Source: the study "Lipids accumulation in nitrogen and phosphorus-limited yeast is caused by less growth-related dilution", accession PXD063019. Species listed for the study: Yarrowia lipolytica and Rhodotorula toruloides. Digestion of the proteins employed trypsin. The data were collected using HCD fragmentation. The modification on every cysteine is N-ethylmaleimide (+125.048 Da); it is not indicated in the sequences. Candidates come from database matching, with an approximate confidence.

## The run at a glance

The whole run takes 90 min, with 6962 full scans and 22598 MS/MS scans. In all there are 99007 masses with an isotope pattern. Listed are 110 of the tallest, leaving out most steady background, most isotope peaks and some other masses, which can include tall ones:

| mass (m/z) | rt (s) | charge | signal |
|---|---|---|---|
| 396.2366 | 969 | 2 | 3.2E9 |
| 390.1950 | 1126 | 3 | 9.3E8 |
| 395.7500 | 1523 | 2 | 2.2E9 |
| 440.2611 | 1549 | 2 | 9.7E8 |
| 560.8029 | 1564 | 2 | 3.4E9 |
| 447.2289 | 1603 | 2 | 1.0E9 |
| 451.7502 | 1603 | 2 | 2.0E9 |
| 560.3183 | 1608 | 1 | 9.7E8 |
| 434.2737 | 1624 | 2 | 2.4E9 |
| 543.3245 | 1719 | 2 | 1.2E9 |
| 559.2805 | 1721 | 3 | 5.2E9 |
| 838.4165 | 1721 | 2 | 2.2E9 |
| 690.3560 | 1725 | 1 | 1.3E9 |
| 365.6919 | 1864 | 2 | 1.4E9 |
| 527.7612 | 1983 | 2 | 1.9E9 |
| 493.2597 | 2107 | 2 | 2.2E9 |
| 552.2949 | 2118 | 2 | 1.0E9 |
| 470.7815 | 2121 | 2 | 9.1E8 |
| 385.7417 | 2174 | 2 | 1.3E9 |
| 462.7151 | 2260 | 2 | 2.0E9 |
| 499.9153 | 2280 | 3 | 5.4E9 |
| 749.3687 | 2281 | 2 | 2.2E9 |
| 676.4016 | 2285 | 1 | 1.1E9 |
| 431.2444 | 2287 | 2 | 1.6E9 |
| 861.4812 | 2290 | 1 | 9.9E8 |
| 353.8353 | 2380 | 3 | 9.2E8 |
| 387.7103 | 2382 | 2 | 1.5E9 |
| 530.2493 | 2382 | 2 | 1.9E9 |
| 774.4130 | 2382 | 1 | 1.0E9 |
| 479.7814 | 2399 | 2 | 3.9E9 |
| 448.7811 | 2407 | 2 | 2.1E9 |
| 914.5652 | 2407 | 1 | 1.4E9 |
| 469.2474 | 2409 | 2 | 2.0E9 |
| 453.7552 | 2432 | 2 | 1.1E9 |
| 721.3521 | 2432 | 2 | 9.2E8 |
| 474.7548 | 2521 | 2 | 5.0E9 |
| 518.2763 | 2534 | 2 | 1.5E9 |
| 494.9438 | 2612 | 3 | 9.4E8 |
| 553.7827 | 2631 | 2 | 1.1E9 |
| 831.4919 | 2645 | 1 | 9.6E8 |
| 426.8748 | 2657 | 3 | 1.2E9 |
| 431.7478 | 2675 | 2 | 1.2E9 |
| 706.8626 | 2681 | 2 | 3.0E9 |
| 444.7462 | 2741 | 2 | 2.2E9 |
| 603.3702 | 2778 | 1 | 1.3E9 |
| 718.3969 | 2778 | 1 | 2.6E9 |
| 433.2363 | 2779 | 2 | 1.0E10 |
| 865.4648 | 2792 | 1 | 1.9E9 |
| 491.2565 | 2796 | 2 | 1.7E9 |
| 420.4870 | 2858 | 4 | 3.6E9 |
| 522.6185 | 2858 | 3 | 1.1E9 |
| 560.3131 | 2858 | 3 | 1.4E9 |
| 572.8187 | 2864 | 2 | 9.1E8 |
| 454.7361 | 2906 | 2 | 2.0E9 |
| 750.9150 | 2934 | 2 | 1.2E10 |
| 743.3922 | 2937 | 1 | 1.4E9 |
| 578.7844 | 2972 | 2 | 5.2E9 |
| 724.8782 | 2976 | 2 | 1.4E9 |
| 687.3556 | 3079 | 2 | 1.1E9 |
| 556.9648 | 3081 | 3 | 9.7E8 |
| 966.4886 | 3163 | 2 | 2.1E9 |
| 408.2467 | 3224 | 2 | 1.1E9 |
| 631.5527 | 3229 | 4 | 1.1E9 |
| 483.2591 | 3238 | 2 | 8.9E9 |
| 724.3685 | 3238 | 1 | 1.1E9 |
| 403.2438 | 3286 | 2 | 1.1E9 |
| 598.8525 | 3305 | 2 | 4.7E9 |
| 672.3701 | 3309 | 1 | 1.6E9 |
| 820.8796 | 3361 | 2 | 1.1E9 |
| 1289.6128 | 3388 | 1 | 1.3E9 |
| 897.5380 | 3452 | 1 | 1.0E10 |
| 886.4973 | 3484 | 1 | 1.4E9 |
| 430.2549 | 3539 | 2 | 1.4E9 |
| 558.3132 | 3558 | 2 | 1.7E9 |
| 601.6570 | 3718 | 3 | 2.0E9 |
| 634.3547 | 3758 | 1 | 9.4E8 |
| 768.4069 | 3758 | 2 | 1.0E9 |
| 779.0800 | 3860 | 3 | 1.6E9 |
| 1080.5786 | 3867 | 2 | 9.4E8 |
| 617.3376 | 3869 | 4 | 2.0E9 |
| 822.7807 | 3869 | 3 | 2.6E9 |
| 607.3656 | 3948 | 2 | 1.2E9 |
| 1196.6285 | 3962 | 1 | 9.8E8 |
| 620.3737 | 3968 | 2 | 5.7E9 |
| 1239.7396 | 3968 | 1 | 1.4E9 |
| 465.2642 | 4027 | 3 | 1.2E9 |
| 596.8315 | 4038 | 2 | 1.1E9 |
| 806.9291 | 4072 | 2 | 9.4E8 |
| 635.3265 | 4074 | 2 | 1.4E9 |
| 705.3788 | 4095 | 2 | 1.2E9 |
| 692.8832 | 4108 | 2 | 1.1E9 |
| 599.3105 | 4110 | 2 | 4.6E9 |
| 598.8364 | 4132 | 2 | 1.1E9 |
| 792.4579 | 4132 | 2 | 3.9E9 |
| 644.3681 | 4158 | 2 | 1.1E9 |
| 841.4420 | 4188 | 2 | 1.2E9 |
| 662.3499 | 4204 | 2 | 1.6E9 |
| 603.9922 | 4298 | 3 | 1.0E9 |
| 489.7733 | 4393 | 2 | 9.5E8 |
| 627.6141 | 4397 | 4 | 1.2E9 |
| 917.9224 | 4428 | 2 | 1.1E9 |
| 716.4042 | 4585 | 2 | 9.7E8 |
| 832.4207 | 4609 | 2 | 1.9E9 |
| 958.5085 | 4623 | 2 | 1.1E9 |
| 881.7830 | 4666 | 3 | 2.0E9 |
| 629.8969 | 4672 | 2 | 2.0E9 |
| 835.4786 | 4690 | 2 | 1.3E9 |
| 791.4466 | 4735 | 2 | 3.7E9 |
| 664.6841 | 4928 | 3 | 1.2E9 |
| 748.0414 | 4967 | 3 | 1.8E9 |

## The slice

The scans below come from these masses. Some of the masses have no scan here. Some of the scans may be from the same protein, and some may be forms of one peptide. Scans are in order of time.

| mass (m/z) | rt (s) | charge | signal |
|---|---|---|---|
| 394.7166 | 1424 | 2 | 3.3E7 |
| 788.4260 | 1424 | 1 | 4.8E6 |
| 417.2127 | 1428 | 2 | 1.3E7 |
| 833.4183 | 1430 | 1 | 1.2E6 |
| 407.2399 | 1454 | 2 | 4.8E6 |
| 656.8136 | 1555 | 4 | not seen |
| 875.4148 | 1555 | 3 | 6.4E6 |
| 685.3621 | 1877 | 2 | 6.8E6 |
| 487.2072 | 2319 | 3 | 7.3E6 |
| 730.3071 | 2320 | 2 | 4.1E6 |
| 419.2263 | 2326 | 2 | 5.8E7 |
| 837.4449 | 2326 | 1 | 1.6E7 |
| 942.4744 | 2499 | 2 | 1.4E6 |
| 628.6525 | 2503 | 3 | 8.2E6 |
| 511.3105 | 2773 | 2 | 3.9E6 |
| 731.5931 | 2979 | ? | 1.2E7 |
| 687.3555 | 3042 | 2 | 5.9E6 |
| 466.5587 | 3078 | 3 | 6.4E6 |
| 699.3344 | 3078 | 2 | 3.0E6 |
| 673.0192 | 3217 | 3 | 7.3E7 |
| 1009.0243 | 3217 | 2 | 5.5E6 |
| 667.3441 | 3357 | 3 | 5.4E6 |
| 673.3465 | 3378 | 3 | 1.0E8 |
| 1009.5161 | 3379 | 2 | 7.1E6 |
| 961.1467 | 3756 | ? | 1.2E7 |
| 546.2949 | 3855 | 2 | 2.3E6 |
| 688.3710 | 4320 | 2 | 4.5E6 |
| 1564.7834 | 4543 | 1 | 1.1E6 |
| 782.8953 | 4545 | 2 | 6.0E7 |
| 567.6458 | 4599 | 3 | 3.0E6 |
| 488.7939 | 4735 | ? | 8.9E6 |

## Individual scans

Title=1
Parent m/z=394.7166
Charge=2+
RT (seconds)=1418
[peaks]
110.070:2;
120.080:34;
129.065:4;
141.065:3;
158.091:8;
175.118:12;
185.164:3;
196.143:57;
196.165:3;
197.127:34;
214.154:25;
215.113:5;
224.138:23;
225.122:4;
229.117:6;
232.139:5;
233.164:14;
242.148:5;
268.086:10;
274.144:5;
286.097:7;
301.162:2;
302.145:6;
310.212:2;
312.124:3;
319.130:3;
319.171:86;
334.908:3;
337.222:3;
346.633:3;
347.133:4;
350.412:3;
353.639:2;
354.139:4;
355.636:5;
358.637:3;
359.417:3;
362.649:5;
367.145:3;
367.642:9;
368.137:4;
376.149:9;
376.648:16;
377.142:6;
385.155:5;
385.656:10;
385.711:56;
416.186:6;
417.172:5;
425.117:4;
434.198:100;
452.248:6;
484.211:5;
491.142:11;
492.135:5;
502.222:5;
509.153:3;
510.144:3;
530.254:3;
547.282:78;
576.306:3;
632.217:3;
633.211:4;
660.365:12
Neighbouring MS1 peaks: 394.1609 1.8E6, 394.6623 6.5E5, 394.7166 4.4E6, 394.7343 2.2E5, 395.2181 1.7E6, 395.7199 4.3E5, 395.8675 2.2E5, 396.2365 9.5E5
Possible identities:
1. QLIDSGR, confident
Source protein: Saccharopine dehydrogenase [NAD(+), L-lysine-forming] (RHTO0S_08e01002g, A0A061B1M7)
Explained peaks:
434.20: y4
319.17: y3
547.28: y5
385.71: precursor-H2O++
214.15: a2
224.14: b2-H2O
660.37: y6
175.12: y1
158.09: y1-NH3
416.19: y4-H2O
452.25: b4-H2O
302.15: y3-NH3
229.12: internal ID
215.11: y2-NH3
417.17: y4-NH3
274.14: y5++
232.14: y2
242.15: b2
225.12: b2-NH3
530.25: y5-NH3
337.22: b3-H2O
301.16: y3-H2O

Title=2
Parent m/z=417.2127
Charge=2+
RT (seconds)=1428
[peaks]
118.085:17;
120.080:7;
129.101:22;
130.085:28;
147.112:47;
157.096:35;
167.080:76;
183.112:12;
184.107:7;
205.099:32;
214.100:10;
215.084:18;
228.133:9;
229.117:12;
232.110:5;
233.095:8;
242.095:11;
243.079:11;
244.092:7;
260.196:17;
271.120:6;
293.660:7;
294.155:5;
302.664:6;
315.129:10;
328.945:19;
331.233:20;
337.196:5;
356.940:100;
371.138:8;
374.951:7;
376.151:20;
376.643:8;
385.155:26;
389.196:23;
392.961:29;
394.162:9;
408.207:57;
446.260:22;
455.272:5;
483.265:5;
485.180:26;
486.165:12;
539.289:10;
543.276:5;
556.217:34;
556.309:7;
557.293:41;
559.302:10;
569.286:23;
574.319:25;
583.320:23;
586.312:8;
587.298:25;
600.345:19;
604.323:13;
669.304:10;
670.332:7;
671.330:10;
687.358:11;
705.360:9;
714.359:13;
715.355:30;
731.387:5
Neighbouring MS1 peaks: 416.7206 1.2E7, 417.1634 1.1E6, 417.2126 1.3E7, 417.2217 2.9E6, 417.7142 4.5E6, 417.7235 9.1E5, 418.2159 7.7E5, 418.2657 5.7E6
Possible identities:
1. QMQDALK, confident
Source protein: Nuclear segregation protein Bfr1 (FGENESH: predicted gene_11.119, A0A0K3CM39)
Explained peaks:
408.21: precursor-H2O++
147.11: y1
557.29: y5-NH3
556.22: b5-H2O
130.09: y1-NH3
485.18: b4-H2O
574.32: y5
446.26: y4
129.10: y1-H2O
331.23: y3
260.20: y2
486.17: b4-NH3
243.08: b2-NH3
242.10: b2-H2O
669.30: b6-H2O
315.13: internal QDA
705.36: y6
371.14: b3-NH3
556.31: y5-H2O
232.11: a2

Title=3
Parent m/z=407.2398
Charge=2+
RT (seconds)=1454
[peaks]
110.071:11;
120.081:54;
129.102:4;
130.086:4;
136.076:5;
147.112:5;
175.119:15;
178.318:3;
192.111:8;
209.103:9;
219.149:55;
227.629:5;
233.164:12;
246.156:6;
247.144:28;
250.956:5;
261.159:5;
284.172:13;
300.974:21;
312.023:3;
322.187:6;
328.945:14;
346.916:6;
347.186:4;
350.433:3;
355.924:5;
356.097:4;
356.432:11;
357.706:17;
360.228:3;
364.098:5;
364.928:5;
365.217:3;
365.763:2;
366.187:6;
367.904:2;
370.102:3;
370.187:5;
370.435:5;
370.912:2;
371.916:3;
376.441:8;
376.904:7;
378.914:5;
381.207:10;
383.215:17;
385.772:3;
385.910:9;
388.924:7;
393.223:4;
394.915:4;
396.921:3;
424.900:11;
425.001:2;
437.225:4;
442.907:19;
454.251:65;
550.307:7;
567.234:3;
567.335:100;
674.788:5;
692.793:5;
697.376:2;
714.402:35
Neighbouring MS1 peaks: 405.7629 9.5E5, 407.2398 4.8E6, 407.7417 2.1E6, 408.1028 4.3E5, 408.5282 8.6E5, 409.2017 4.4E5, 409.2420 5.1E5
Possible identities:
1. VFLAHAR, confident
Source protein: Uncharacterized protein (AAT19DRAFT_10426, A0A2T0A0L4)
Explained peaks:
567.34: y5
454.25: y4
219.15: a2
120.08: imm(F)
714.40: y6
247.14: b2
357.71: y6++
383.22: y3
175.12: y1
284.17: y5++
233.16: internal FL-CO
110.07: imm(H)
209.10: internal AH
246.16: y2
366.19: y3-NH3
322.19: internal LAH
261.16: internal FL
227.63: y4++
437.23: y4-NH3
393.22: internal LAHA
360.23: b3
697.38: y6-NH3

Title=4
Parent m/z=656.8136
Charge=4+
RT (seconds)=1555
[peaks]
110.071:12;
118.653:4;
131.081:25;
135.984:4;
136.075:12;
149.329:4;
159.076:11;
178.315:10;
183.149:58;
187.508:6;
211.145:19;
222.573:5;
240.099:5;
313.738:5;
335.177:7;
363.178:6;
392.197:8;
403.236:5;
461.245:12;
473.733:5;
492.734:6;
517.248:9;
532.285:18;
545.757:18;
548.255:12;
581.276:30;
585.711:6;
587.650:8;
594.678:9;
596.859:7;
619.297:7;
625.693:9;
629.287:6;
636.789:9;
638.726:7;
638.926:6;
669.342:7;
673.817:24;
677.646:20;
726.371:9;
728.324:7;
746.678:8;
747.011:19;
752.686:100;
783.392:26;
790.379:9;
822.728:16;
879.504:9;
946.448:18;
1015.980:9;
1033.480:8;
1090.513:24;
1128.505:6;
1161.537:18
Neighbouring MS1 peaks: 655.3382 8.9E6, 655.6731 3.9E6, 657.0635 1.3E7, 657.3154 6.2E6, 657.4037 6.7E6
Possible identities:
1. SAPLPQHQQQYGQAGSYGGHASQAR, confident
Source protein: BY PROTMAP: gi|342321174|gb|EGU13109.1| Proteophosphoglycan ppg4 [Rhodotorula glutinis ATCC 204091] (FGENESH: predicted gene_12.185, A0A0K3CKH1)
Explained peaks:
752.69: y21+++
183.15: internal PL-CO
581.28: y12++
783.39: y8
131.08: a2
1090.51: y11
673.82: y14++
677.65: y19+++
211.15: internal PL
532.29: y5
1161.54: y12
946.45: y9
545.76: y11++
822.73: y23+++
136.08: imm(Y)
110.07: imm(H)
461.25: y4
159.08: b2
517.25: y10++
790.38: y22+++
726.37: y7
636.79: y13-NH3++
1015.98: y19++
392.20: y8++
1033.48: y10
335.18: y6++
619.30: internal PQHQQ
669.34: y6
363.18: internal PQH
1128.51: y21++
473.73: y9++

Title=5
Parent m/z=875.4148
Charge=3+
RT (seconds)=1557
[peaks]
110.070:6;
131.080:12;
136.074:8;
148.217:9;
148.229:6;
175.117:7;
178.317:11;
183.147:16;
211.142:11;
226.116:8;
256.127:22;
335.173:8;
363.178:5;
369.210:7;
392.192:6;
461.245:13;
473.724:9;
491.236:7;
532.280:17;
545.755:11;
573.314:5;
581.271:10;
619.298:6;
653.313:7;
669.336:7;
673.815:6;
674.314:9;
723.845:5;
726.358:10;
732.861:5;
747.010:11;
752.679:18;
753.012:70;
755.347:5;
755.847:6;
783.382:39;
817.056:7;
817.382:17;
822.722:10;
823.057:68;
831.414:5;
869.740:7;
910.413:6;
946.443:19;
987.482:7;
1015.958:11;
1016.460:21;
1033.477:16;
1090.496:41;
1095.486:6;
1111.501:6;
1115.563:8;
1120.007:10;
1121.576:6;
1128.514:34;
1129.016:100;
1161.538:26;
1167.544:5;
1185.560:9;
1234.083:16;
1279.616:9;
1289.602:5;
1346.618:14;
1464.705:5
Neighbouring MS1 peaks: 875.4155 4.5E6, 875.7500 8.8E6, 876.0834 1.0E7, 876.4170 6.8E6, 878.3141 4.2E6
Same neutral mass as scan 4, in a different charge state and at about the same time. Recurring here: that scan's y11, y11++, y12, y12++, y14++, y19++, y21++ and y23+++.
Possible identities:
1. SAPLPQHQQQYGQAGSYGGHASQAR, confident
Source protein: BY PROTMAP: gi|342321174|gb|EGU13109.1| Proteophosphoglycan ppg4 [Rhodotorula glutinis ATCC 204091] (FGENESH: predicted gene_12.185, A0A0K3CKH1)
Explained peaks:
1090.50: y11
783.38: y8
1128.51: y21++
1161.54: y12
256.13: b3
1016.46: y10-NH3
946.44: y9
532.28: y5
183.15: internal PL-CO
1033.48: y10
1346.62: y14
461.25: y4
131.08: a2
545.76: y11++
1015.96: y19++
211.14: internal PL
581.27: y12++
1120.01: y21-NH3++
822.72: y23+++
726.36: y7
473.72: y9++
674.31: y14++ M+1
335.17: y6++
226.12: internal PQ
136.07: imm(Y)
1115.56: b10
369.21: b4
491.24: internal PQHQ
869.74: precursor-NH3+++
669.34: y6
175.12: y1
987.48: b9
110.07: imm(H)
673.82: y14++
392.19: y8++
755.85: y15++ M+1
755.35: y15++
1289.60: y13
573.31: internal PLPQH
363.18: internal PQH
723.85: b13-NH3++

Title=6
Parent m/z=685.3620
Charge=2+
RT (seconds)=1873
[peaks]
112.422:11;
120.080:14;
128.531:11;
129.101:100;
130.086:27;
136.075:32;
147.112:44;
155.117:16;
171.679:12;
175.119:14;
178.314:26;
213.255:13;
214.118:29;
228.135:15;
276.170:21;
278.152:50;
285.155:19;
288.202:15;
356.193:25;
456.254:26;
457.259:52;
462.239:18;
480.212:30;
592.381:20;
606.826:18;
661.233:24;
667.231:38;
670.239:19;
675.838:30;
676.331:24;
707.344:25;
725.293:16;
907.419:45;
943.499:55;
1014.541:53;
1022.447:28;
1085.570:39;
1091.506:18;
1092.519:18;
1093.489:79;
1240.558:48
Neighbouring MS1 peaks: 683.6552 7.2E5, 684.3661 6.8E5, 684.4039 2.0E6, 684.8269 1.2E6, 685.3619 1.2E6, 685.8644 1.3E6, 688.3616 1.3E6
Possible identities:
1. AAAAAASNAAQLSPR, fairly confident
Source protein: BY PROTMAP: gi|342321174|gb|EGU13109.1| Proteophosphoglycan ppg4 [Rhodotorula glutinis ATCC 204091] (FGENESH: predicted gene_12.185, A0A0K3CKH1)
Explained peaks:
943.50: y9
1014.54: y10
1085.57: y11
214.12: b3
356.19: b5
285.16: b4
175.12: y1

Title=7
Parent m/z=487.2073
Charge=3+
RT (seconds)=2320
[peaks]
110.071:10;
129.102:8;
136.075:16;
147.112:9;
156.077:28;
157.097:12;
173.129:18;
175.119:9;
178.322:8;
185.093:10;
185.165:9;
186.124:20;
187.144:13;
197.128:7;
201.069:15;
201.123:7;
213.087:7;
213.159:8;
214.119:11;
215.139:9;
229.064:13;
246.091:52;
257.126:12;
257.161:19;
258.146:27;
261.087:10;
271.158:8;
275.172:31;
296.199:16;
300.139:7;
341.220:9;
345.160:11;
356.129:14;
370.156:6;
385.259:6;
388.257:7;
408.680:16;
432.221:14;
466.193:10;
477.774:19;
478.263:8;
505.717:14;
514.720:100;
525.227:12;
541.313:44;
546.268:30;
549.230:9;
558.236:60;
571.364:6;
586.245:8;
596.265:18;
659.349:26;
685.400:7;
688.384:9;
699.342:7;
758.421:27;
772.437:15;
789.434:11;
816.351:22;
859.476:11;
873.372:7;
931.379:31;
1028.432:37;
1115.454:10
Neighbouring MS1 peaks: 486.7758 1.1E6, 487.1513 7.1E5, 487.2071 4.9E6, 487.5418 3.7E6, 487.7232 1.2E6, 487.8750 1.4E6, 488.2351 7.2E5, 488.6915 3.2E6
Possible identities:
1. MNVSPDGYAHMTH, confident
Source protein: histone deacetylase (RHTO0S_04e11804g, A0A061ARW6)
Explained peaks:
514.72: y9++
558.24: y10++
246.09: b2
1028.43: y9
931.38: y8
156.08: y1
816.35: y7
186.12: internal NV-CO
596.27: y5
136.08: imm(Y)
408.68: y7++
505.72: y9-H2O++
229.06: b2-NH3
157.10: internal SP-CO
257.13: y2
525.23: y4
214.12: internal NV
345.16: b3
110.07: imm(H)
466.19: y8++
185.09: internal SP
1115.45: y10
549.23: y10-H2O++
213.09: internal PD
370.16: y3-H2O

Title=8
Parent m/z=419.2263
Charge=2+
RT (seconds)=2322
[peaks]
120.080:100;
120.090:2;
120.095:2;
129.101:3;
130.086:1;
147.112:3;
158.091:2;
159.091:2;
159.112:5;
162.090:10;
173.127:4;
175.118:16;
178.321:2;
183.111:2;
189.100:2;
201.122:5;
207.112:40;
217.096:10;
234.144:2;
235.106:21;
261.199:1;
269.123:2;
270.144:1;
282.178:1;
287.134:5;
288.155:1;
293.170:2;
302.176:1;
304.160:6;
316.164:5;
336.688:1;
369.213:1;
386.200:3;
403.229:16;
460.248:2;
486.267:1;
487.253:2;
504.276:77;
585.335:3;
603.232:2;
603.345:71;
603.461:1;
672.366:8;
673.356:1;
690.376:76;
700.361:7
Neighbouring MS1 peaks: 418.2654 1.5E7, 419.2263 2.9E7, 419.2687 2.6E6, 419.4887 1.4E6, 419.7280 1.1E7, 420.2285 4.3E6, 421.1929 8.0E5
Possible identities:
1. FSVTVER, confident
Source protein: Saccharopine dehydrogenase [NAD(+), L-lysine-forming] (RHTO0S_08e01002g, A0A061B1M7)
Explained peaks:
120.08: imm(F)
504.28: y4
690.38: y6
603.35: y5
207.11: a2
235.11: b2
175.12: y1
403.23: y3
217.10: b2-H2O
672.37: y6-H2O
304.16: y2
287.13: y2-NH3
316.16: b3-H2O
201.12: internal VT
173.13: internal VT-CO
585.34: y5-H2O
386.20: y3-NH3
158.09: y1-NH3
487.25: y4-NH3
183.11: internal VT-H2O
293.17: y5-H2O++
270.14: internal SVT-H2O
288.16: internal SVT
673.36: y6-NH3
336.69: y6-H2O++
302.18: y5++
486.27: y4-H2O

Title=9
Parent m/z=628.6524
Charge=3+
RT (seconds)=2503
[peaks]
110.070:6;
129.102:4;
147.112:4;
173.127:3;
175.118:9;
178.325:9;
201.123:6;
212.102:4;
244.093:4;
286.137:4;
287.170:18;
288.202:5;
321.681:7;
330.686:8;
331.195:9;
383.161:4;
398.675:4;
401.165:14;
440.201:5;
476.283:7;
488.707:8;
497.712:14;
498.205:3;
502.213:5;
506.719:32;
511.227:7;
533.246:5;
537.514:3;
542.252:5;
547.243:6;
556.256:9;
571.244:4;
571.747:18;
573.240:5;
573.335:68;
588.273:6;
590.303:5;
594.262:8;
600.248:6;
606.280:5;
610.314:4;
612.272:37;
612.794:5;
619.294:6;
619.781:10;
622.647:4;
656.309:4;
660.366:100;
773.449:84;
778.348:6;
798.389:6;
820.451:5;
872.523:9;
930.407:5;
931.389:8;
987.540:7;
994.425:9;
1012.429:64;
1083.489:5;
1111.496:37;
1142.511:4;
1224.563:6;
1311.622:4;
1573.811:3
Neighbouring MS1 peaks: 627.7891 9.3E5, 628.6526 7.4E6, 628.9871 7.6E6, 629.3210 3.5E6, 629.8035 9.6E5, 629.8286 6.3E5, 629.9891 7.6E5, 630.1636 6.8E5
Possible identities:
1. SSHAQTPSTDVLSPTTVR, confident
Source protein: Uncharacterized protein (AAT19DRAFT_8723, A0A2T0AI15)
Explained peaks:
660.37: y6
773.45: y7
573.34: y5
1012.43: b10
612.27: b6
1111.50: b11
506.72: b10++
287.17: y5++
401.17: internal PSTD
497.71: b10-H2O++
556.26: b11++
994.43: b10-H2O
175.12: y1
872.52: y8
330.69: y6++
594.26: b6-H2O
987.54: y9
476.28: y4
321.68: y6-H2O++
511.23: b5
1224.56: b12
778.35: b8-H2O
547.24: b11-H2O++
110.07: imm(H)
201.12: internal LS
440.20: b9-H2O++
612.79: b12++
383.16: b4
1311.62: b13
656.31: b13++
622.65: precursor-H2O+++
398.68: b8++
286.14: internal TPS
498.21: b10-NH3++
173.13: internal LS-CO

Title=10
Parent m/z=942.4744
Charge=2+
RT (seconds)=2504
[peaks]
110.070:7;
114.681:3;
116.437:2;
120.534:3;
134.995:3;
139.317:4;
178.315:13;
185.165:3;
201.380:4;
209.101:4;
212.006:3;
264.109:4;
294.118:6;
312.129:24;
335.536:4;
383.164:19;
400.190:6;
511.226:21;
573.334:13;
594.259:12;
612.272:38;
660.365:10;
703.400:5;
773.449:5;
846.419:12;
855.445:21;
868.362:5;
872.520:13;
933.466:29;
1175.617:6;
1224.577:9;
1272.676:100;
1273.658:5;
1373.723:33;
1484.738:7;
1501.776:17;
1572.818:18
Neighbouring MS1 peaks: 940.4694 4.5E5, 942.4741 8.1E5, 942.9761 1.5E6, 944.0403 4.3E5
Same neutral mass as scan 9, at another charge and at about the same time. The peaks in common include scan 9's b4, b5, b6, b12, y5, y6, y7 and y8.
Possible identities:
1. SSHAQTPSTDVLSPTTVR, confident
Source protein: Uncharacterized protein (AAT19DRAFT_8723, A0A2T0AI15)
Explained peaks:
1272.68: y12
612.27: b6
1373.72: y13
933.47: precursor-H2O++
312.13: b3
855.45: y16++
511.23: b5
383.16: b4
1572.82: y15
1501.78: y14
573.33: y5
872.52: y8
594.26: b6-H2O
846.42: b17-H2O++
660.37: y6
1224.58: b12
110.07: imm(H)
1484.74: y14-NH3
1175.62: y11
294.12: b3-H2O
773.45: y7
209.10: internal HA

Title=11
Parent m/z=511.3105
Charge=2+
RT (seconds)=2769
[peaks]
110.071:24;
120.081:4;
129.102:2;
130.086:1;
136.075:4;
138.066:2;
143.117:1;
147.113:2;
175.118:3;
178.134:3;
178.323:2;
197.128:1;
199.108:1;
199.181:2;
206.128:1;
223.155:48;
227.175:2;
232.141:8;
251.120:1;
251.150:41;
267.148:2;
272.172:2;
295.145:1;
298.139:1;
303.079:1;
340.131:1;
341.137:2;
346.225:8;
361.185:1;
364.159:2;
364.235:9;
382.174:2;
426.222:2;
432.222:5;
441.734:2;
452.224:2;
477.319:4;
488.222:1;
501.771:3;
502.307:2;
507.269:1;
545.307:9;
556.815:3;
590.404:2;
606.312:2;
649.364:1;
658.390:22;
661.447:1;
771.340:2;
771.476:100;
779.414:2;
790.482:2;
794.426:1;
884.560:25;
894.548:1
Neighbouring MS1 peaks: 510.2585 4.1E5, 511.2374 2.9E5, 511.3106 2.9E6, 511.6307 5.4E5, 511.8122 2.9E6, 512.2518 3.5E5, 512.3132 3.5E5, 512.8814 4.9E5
Possible identities:
1. HIILLAEGR, tentative
2. HILLLAEGR, tentative
Source protein: Adenosylhomocysteinase (AAT19DRAFT_12912, A0A2T0AD12)
Explained peaks under the best match:
771.48: y7
223.16: a2
251.15: b2
884.56: y8
110.07: imm(H)
658.39: y6
364.24: b3
545.31: y5
232.14: y2
346.23: b3-H2O
432.22: y4
477.32: b4
175.12: y1
227.18: internal II
502.31: precursor-H2O++
199.18: internal II-CO
790.48: b7
590.40: b5
661.45: b6
361.19: y3

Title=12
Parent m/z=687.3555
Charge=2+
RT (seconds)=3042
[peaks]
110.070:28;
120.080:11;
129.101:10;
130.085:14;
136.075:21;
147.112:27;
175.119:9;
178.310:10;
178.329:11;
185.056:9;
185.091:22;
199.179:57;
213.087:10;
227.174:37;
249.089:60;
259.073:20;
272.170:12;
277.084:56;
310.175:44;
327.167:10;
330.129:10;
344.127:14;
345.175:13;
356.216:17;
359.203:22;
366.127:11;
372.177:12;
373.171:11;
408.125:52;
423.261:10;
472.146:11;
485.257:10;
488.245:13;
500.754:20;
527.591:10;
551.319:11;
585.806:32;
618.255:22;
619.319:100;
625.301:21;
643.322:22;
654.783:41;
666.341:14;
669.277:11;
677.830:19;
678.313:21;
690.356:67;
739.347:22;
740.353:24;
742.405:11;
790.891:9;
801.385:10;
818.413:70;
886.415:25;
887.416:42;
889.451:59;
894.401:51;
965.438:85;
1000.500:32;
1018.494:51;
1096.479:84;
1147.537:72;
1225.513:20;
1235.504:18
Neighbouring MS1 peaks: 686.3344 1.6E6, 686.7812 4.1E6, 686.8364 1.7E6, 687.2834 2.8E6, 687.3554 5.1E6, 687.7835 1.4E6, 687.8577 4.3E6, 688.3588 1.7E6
Possible identities:
1. LLEEAQAPAFER, confident
Source protein: Nuclear segregation protein Bfr1 (FGENESH: predicted gene_11.119, A0A0K3CM39)
Explained peaks:
619.32: y5
1147.54: y10
818.41: y7
690.36: y6
889.45: y8
199.18: a2
1018.49: y9
227.17: b2
356.22: b3
666.34: b6-H2O
372.18: internal LEE
120.08: imm(F)
801.39: y7-NH3
330.13: internal EEA
485.26: b4
175.12: y1
Likely interfering peptide: M(+15.99)EMACDQLYK/2 at m/z 686.78, with y1 147.11, b2 277.08, y2 310.18, b3 408.13, y3 423.26, y4 551.32, y6 894.40, y7 965.44, y8 1096.48, y9 1225.51

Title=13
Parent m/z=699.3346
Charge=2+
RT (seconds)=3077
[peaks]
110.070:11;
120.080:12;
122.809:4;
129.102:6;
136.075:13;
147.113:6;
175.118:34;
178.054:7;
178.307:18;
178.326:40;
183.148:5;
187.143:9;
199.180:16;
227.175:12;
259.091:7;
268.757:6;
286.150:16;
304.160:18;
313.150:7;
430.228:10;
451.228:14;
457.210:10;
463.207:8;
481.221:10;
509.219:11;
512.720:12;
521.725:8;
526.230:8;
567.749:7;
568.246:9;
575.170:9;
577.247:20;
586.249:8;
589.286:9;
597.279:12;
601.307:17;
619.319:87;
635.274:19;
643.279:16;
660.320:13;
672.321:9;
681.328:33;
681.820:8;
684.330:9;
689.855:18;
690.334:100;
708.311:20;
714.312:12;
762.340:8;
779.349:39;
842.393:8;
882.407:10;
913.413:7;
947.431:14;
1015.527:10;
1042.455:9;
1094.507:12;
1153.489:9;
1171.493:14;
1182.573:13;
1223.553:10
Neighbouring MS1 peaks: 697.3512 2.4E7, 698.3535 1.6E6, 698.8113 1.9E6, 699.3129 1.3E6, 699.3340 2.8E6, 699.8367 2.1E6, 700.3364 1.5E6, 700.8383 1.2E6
Compared with scan 12, the neutral mass is about 23.96 Da heavier. Shared peaks include scan 12's b2, y1 and y5. Shifted by that mass: scan 12's b4 to 509.22, y9 to 1042.46, y10 to 1171.49.
Possible identities:
1. LLEEAQAPAFER with an aluminium ion in place of three protons (+23.958 Da); the site is not settled, fairly confident
Source protein: Nuclear segregation protein Bfr1 (FGENESH: predicted gene_11.119, A0A0K3CM39)
Explained peaks:
690.33: precursor-H2O++
619.32: y5
779.35: b7
175.12: y1
708.31: b6
577.25: y10-H2O++
304.16: y2
601.31: y5-H2O
199.18: a2
286.15: y2-H2O
451.23: y3
1171.49: y10
947.43: b9
512.72: y9-H2O++
227.18: b2
1094.51: b10
120.08: imm(F)
509.22: b4
481.22: a4
1223.55: b11
1042.46: y9
1153.49: y10-H2O
586.25: y10++
521.73: y9++

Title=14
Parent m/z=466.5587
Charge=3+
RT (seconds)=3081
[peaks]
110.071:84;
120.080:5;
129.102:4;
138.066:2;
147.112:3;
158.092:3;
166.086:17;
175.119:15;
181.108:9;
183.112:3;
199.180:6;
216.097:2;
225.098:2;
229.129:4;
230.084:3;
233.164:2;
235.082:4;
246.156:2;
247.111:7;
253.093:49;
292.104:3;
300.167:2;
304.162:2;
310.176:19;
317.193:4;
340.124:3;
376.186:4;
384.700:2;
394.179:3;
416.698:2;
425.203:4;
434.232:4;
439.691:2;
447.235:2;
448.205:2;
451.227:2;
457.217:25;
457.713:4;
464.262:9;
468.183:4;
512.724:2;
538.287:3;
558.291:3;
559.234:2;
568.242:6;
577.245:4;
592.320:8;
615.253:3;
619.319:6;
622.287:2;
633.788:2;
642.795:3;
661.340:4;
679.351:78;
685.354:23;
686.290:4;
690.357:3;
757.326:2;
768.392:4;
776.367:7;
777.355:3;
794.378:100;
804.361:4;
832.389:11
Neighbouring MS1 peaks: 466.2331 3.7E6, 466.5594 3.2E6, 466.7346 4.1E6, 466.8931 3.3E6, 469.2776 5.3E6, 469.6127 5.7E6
Possible identities: unknown

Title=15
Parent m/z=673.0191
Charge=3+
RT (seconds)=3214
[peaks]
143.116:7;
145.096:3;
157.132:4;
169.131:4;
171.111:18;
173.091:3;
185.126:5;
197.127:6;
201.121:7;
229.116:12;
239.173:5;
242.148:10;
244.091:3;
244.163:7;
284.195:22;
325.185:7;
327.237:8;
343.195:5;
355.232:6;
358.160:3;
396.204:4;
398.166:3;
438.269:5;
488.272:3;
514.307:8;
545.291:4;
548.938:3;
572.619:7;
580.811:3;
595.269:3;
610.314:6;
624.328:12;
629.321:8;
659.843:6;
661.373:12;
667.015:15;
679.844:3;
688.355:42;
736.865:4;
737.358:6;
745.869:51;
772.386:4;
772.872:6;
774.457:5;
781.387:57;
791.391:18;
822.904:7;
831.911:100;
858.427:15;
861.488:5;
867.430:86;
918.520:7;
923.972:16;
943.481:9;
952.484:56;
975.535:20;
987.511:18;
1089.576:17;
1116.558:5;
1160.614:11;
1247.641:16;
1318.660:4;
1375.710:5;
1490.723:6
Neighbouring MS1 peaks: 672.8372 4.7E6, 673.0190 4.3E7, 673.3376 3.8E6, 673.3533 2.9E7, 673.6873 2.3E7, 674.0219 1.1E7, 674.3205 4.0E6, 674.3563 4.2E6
Possible identities:
1. IGLATADGASANGGSLFNRPK, confident
Source protein: Nuclear segregation protein Bfr1 (FGENESH: predicted gene_11.119, A0A0K3CM39)
Explained peaks:
831.91: y17++
867.43: y18++
781.39: y16++
952.48: y20++
745.87: y15++
688.36: y14++
284.20: b3
975.54: y9
171.11: b2
1089.58: y10
1247.64: y12
923.97: y19++
667.02: precursor-H2O+++
858.43: y18-H2O++
661.37: y5
624.33: y12++
1160.61: y11
242.15: internal GLA
943.48: y20-H2O++
327.24: a4
514.31: y4
918.52: y8
822.90: y17-H2O++
244.16: y2
143.12: a2
201.12: internal SL
659.84: y13++
772.87: y16-NH3++
737.36: y15-NH3++
1490.72: y15
355.23: b4
774.46: y6
1375.71: y14
343.20: internal GLAT
861.49: y7
438.27: b5-H2O
185.13: internal LA
157.13: internal LA-CO
545.29: y10++
772.39: y16-H2O++
736.87: y15-H2O++
679.84: y14-NH3++
244.09: internal ADG
580.81: y11++
173.09: internal AT
488.27: y9++
145.10: internal AT-CO
Likely interfering peptide: VEEPVPVFADDK/2 at m/z 672.84, with b2 229.12, b3 358.16, y5 595.27, y7 791.39, y9 987.51, y10 1116.56

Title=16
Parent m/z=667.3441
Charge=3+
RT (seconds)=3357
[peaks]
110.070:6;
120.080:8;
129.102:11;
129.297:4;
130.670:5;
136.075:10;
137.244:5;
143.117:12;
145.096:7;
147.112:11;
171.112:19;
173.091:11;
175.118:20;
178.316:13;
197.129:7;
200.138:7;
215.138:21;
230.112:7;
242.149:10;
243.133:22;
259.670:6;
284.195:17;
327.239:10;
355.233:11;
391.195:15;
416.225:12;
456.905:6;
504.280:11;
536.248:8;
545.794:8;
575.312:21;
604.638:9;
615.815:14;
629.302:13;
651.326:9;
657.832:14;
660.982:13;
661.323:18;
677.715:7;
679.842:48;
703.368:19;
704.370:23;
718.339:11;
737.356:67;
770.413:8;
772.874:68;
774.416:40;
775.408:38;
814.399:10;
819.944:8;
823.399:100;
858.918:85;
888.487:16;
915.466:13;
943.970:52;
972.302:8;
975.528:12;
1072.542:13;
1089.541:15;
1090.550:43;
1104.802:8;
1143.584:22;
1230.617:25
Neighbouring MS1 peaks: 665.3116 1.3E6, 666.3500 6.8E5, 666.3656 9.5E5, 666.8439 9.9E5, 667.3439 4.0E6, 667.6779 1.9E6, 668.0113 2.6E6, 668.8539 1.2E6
Against scan 15, the neutral mass is about 17.02 Da lighter. Recurring here: that scan's b2, b3, b4 and y9. Shifted by that mass, divided by the ion's charge: that scan's y10 to 1072.54, y11 to 1143.58, y12 to 1230.62, y12++ to 615.82, y13++ to 651.33.
Possible identities:
1. IGLATADGASAN(-17.03)GGSLFNRPK, leaning
Source protein: Nuclear segregation protein Bfr1 (FGENESH: predicted gene_11.119, A0A0K3CM39), if the peptide is right
Explained peaks:
823.40: y17++
858.92: y18++
772.87: y16++
737.36: y15++
943.97: y20++
679.84: y14++
1230.62: y12
1143.58: y11
171.11: b2
284.20: b3
615.82: y12++
1072.54: y10
915.47: y19++
975.53: y9
143.12: a2
355.23: b4
147.11: y1
129.10: y1-H2O
173.09: internal AT
242.15: internal GLA
327.24: a4
814.40: y17-H2O++
651.33: y13++
770.41: b9
120.08: imm(F)
145.10: internal AT-CO
230.11: internal ASA

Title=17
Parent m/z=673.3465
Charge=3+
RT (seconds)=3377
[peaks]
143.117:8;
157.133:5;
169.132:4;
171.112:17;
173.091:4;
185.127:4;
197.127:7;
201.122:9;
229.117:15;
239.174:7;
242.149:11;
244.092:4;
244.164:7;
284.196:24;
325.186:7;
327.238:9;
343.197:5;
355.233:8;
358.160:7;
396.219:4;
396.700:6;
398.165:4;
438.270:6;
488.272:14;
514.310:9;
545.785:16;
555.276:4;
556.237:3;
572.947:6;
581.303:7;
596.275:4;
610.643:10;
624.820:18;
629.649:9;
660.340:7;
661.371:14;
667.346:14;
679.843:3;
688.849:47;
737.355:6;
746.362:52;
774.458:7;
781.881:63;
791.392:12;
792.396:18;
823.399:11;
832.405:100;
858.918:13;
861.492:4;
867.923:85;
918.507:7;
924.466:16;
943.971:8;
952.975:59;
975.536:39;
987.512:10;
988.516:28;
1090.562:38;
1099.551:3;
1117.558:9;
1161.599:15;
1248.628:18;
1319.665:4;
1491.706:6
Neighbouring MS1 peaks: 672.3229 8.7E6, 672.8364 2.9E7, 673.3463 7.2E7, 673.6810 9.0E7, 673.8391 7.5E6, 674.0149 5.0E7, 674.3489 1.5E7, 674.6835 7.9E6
Against scan 15, the neutral mass is about 0.98 Da heavier. The peaks in common include scan 15's y2, y4, y5, y6, y7, y8, y9 and y9++. Moved by the same mass, divided by the ion's charge: that scan's y10 to 1090.56, y10++ to 545.79, y11 to 1161.60, y11++ to 581.30, y12 to 1248.63.
Possible identities:
1. IGLATADGASAN(+0.98)GGSLFNRPK, confident
Source protein: Nuclear segregation protein Bfr1 (FGENESH: predicted gene_11.119, A0A0K3CM39)
Explained peaks:
832.41: y17++
867.92: y18++
781.88: y16++
952.98: y20++
746.36: y15++
688.85: y14++
975.54: y9
1090.56: y10
284.20: b3
624.82: y12++
1248.63: y12
171.11: b2
545.79: y10++
924.47: y19++
1161.60: y11
667.35: precursor-H2O+++
661.37: y5
488.27: y9++
858.92: y18-H2O++
823.40: y17-H2O++
242.15: internal GLA
327.24: a4
514.31: y4
201.12: internal SL
355.23: b4
943.97: y20-H2O++
143.12: a2
581.30: y11++
918.51: y8
244.16: y2
660.34: y13++
774.46: y6
438.27: b5-H2O
737.36: y15-H2O++
1491.71: y15
343.20: internal GLAT
157.13: internal LA-CO
244.09: internal ADG
185.13: internal LA
861.49: y7
1319.67: y13
173.09: internal AT
679.84: y14-H2O++

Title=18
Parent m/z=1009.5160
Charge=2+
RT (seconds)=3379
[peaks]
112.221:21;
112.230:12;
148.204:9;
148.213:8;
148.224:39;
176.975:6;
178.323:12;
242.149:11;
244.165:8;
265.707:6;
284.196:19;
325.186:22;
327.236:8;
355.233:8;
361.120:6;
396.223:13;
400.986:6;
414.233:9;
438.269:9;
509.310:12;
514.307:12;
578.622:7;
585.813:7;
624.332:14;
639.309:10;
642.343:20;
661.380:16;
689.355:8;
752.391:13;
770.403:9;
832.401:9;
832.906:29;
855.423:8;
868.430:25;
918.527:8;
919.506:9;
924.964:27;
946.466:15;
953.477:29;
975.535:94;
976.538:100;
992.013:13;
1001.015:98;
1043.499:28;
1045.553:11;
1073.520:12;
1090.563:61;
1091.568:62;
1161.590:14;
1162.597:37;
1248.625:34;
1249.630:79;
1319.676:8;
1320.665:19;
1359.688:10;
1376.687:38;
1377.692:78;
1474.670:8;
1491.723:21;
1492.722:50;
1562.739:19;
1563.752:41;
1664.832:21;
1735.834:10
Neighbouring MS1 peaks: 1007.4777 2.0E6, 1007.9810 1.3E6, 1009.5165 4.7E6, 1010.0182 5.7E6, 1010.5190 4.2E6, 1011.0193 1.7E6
Same neutral mass as scan 17, at another charge and at about the same time. Recurring here: that scan's y5, y9, y10, y11, y12, y13, y15 and y17++.
Possible identities:
1. IGLATADGASAN(+0.98)GGSLFNRPK, confident
Source protein: Nuclear segregation protein Bfr1 (FGENESH: predicted gene_11.119, A0A0K3CM39)
Explained peaks:
976.54: y9 M+1
1001.02: precursor-NH3++
975.54: y9
1091.57: y10 M+1
1090.56: y10
1376.69: y14
1248.63: y12
1043.50: b12
1491.72: y15
642.34: b7
1562.74: y16
284.20: b3
661.38: y5
1161.59: y11
624.33: b7-H2O
752.39: b9-H2O
509.31: b6-H2O
1073.52: y10-NH3
514.31: y4
242.15: internal GLA
438.27: b5-H2O
832.40: y17++
770.40: b9
244.17: y2
327.24: a4
1319.68: y13
355.23: b4
1474.67: y15-NH3

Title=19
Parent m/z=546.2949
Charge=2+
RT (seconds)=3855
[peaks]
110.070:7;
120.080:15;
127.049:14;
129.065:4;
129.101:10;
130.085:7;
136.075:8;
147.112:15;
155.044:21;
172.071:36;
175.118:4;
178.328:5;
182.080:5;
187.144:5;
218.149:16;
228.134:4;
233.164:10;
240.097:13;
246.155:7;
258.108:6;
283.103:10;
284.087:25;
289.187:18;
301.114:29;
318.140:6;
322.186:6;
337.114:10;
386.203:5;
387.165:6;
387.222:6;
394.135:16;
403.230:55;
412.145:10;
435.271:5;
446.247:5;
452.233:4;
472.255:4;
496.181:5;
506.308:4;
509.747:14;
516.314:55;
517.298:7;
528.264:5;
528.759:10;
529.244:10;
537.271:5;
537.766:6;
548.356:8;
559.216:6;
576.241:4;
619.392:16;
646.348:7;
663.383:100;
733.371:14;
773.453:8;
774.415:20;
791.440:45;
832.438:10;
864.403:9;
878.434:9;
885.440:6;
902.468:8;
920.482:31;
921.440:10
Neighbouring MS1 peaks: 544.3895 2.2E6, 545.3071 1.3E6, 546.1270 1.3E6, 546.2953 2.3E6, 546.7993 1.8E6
Possible identities:
1. KGDGAFELVR, fairly confident
Source protein: Peroxisomal ATPase PEX1 (FGENESH: predicted gene_9.168, A0A0K3CP52)
Explained peaks:
663.38: y5
516.31: y4
791.44: y7
301.11: internal GDGA
774.42: y7-NH3
120.08: imm(F)
646.35: y5-NH3
387.22: y7-H2O++
175.12: y1

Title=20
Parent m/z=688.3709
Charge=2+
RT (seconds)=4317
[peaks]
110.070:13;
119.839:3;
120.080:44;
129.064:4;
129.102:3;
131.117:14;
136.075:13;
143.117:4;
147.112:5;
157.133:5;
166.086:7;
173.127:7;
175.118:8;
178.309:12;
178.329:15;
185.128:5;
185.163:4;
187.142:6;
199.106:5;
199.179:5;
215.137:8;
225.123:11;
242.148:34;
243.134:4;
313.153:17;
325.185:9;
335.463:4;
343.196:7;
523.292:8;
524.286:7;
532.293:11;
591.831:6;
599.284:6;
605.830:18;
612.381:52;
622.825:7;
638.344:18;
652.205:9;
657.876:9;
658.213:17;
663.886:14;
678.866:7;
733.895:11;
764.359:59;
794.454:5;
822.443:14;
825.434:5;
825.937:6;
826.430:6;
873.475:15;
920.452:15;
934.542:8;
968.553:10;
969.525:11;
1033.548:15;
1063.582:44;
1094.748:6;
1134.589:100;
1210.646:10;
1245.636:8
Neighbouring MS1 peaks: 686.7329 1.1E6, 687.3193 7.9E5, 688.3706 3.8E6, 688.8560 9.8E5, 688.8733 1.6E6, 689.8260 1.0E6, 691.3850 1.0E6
Possible identities:
1. LQTLRPPQEFF, confident
Source protein: PRA1 family protein (AAT19DRAFT_13506, A0A2T0AES1)
Explained peaks:
1134.59: y9
764.36: y6
612.38: b5
1063.58: b9
120.08: imm(F)
242.15: b2
605.83: b10++
313.15: y2
1033.55: y8
920.45: y7
225.12: b2-NH3
532.29: b9++
1210.65: b10
325.19: b3-H2O
934.54: b8
523.29: b9-H2O++
1245.64: y10-NH3
215.14: internal TL
166.09: y1
622.83: y10-H2O++
343.20: b3
599.28: internal PPQEF
187.14: internal TL-CO

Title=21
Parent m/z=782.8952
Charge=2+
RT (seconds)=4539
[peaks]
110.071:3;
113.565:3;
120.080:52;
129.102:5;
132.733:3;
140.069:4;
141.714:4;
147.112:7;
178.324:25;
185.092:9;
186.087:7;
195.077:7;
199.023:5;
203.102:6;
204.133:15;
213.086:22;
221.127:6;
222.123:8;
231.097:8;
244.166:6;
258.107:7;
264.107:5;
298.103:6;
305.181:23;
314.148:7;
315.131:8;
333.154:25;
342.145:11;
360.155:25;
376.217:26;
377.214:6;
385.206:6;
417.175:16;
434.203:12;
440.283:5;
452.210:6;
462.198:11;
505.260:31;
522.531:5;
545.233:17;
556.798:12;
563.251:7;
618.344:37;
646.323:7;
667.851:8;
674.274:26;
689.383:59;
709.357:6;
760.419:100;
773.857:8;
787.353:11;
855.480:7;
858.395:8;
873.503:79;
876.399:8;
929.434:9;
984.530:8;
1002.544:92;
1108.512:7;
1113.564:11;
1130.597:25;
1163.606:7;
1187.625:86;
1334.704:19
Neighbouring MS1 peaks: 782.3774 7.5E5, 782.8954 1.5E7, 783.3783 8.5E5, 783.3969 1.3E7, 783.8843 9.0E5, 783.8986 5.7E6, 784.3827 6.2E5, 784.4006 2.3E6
Possible identities:
1. ETFGQELAALEATGK, confident
Source protein: WD40-repeat-containing domain protein (AAT19DRAFT_8533, A0A2T0AHJ8)
Explained peaks:
760.42: y8
1002.54: y10
1187.63: y12
873.50: y9
689.38: y7
120.08: imm(F)
618.34: y6
505.26: y5
376.22: y4
674.27: b6-H2O
360.16: b3-H2O
1130.60: y11
333.15: internal FGQ
305.18: y3
213.09: b2-H2O
1334.70: y13
545.23: b5-H2O
417.18: b4-H2O
204.13: y2
434.20: internal TFGQ
556.80: y11-H2O++
462.20: internal FGQE
787.35: b7-H2O
1113.56: y11-NH3
929.43: b9-H2O
231.10: b2
984.53: y10-H2O
858.40: b8-H2O
667.85: y13++
876.40: b8
315.13: internal GQE
855.48: y9-H2O
147.11: y1
258.11: internal QE
186.09: internal GQ
563.25: b5
385.21: internal ELAA
203.10: a2
709.36: y14-H2O++
129.10: y1-H2O

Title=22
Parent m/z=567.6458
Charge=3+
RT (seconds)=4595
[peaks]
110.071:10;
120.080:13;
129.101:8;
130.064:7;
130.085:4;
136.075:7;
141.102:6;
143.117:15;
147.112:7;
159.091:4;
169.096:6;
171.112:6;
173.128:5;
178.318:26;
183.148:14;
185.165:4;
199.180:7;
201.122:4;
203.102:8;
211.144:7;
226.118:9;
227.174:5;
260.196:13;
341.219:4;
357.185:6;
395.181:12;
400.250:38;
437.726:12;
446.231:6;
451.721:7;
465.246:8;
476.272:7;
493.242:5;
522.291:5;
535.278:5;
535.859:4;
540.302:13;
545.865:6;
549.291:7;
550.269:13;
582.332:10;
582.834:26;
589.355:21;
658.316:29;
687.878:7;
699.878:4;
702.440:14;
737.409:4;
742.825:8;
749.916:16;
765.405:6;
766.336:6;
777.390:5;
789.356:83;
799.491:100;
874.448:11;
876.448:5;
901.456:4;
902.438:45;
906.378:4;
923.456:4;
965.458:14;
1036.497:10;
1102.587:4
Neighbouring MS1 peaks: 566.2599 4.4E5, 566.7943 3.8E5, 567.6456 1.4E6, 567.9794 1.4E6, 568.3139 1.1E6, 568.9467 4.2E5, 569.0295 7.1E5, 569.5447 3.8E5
Possible identities:
1. TTSRPDMIPLLTDLK, confident
Source protein: Uncharacterized protein (AAT19DRAFT_8723, A0A2T0AI15)
Explained peaks:
799.49: y7
789.36: b7
902.44: b8
400.25: y7++
658.32: b6
589.36: y5
749.92: y13++
183.15: internal IP-CO
702.44: y6
260.20: y2
540.30: internal PLLTD
395.18: b7++
874.45: a8
129.10: y1-H2O
203.10: b2
476.27: y4
147.11: y1
211.14: internal IP
199.18: internal LL-CO
451.72: b8++
446.23: b4
227.17: internal LL
130.09: y1-NH3

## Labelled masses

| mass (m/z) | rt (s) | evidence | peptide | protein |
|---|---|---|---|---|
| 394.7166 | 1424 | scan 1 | QLIDSGR | Saccharopine dehydrogenase [NAD(+), L-lysine-forming] (A0A061B1M7) |
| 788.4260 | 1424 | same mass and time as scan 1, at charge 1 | QLIDSGR | Saccharopine dehydrogenase [NAD(+), L-lysine-forming] (A0A061B1M7) |
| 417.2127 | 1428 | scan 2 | QMQDALK | Nuclear segregation protein Bfr1 (A0A0K3CM39) |
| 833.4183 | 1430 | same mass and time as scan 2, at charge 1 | QMQDALK | Nuclear segregation protein Bfr1 (A0A0K3CM39) |
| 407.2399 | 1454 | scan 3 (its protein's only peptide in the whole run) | VFLAHAR | Uncharacterized protein (A0A2T0A0L4) (rests on one peptide) |
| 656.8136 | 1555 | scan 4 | SAPLPQHQQQYGQAGSYGGHASQAR | BY PROTMAP: gi|342321174|gb|EGU13109.1| Proteophosphoglycan ppg4 [Rhodotorula glutinis ATCC 204091] (A0A0K3CKH1) |
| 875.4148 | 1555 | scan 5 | SAPLPQHQQQYGQAGSYGGHASQAR | BY PROTMAP: gi|342321174|gb|EGU13109.1| Proteophosphoglycan ppg4 [Rhodotorula glutinis ATCC 204091] (A0A0K3CKH1) |
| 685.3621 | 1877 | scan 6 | AAAAAASNAAQLSPR | BY PROTMAP: gi|342321174|gb|EGU13109.1| Proteophosphoglycan ppg4 [Rhodotorula glutinis ATCC 204091] (A0A0K3CKH1) |
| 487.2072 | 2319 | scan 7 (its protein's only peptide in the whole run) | MNVSPDGYAHMTH | histone deacetylase (A0A061ARW6) (rests on one peptide) |
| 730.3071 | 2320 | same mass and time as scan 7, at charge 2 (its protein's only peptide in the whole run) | MNVSPDGYAHMTH | histone deacetylase (A0A061ARW6) (rests on one peptide) |
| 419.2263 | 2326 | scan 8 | FSVTVER | Saccharopine dehydrogenase [NAD(+), L-lysine-forming] (A0A061B1M7) |
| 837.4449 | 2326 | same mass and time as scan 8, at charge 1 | FSVTVER | Saccharopine dehydrogenase [NAD(+), L-lysine-forming] (A0A061B1M7) |
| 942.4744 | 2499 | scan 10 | SSHAQTPSTDVLSPTTVR | Uncharacterized protein (A0A2T0AI15) |
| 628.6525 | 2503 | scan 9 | SSHAQTPSTDVLSPTTVR | Uncharacterized protein (A0A2T0AI15) |
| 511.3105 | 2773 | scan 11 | HIILLAEGR (I or L uncertain) | Adenosylhomocysteinase (A0A2T0AD12) |
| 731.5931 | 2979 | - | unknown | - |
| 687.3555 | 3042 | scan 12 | LLEEAQAPAFER | Nuclear segregation protein Bfr1 (A0A0K3CM39) |
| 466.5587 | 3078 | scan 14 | unknown | - |
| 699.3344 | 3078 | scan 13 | LLEEAQAPAFER with an aluminium ion in place of three protons (+23.958 Da); the site is not settled | Nuclear segregation protein Bfr1 (A0A0K3CM39) |
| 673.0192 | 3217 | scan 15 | IGLATADGASANGGSLFNRPK | Nuclear segregation protein Bfr1 (A0A0K3CM39) |
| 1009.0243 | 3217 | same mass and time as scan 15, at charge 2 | IGLATADGASANGGSLFNRPK | Nuclear segregation protein Bfr1 (A0A0K3CM39) |
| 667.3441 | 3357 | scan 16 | IGLATADGASAN(-17.03)GGSLFNRPK (uncertain) | Nuclear segregation protein Bfr1 (A0A0K3CM39), if the peptide is right |
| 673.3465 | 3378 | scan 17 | IGLATADGASAN(+0.98)GGSLFNRPK | Nuclear segregation protein Bfr1 (A0A0K3CM39) |
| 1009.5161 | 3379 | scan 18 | IGLATADGASAN(+0.98)GGSLFNRPK | Nuclear segregation protein Bfr1 (A0A0K3CM39) |
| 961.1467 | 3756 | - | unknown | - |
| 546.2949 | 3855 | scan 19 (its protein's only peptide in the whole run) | KGDGAFELVR | Peroxisomal ATPase PEX1 (A0A0K3CP52) (rests on one peptide) |
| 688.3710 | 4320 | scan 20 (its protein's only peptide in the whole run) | LQTLRPPQEFF | PRA1 family protein (A0A2T0AES1) (rests on one peptide) |
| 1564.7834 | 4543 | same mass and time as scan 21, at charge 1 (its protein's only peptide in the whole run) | ETFGQELAALEATGK | WD40-repeat-containing domain protein (A0A2T0AHJ8) (rests on one peptide) |
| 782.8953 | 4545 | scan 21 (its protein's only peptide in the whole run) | ETFGQELAALEATGK | WD40-repeat-containing domain protein (A0A2T0AHJ8) (rests on one peptide) |
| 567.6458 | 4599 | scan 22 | TTSRPDMIPLLTDLK | Uncharacterized protein (A0A2T0AI15) |
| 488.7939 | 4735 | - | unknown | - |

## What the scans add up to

- Scans 1 and 8: 2 peptides of Saccharopine dehydrogenase [NAD(+), L-lysine-forming] (RHTO0S_08e01002g, A0A061B1M7). These scans cover residues 27-40 of its 398 residues.
- Scans 2, 12, 13, 15, 17 and 18: 3 peptides of Nuclear segregation protein Bfr1 (FGENESH: predicted gene_11.119, A0A0K3CM39). These scans cover residues 132-138, 323-334 and 350-370 of its 560 residues. Scan 16 may belong here too.
- Scans 4, 5 and 6: 2 peptides of BY PROTMAP: gi|342321174|gb|EGU13109.1| Proteophosphoglycan ppg4 [Rhodotorula glutinis ATCC 204091] (FGENESH: predicted gene_12.185, A0A0K3CKH1). These scans cover residues 39-63 and 334-348 of its 435 residues.
- Scans 9, 10 and 22: 2 peptides of Uncharacterized protein (AAT19DRAFT_8723, A0A2T0AI15). These scans cover residues 142-156 and 180-197 of its 276 residues.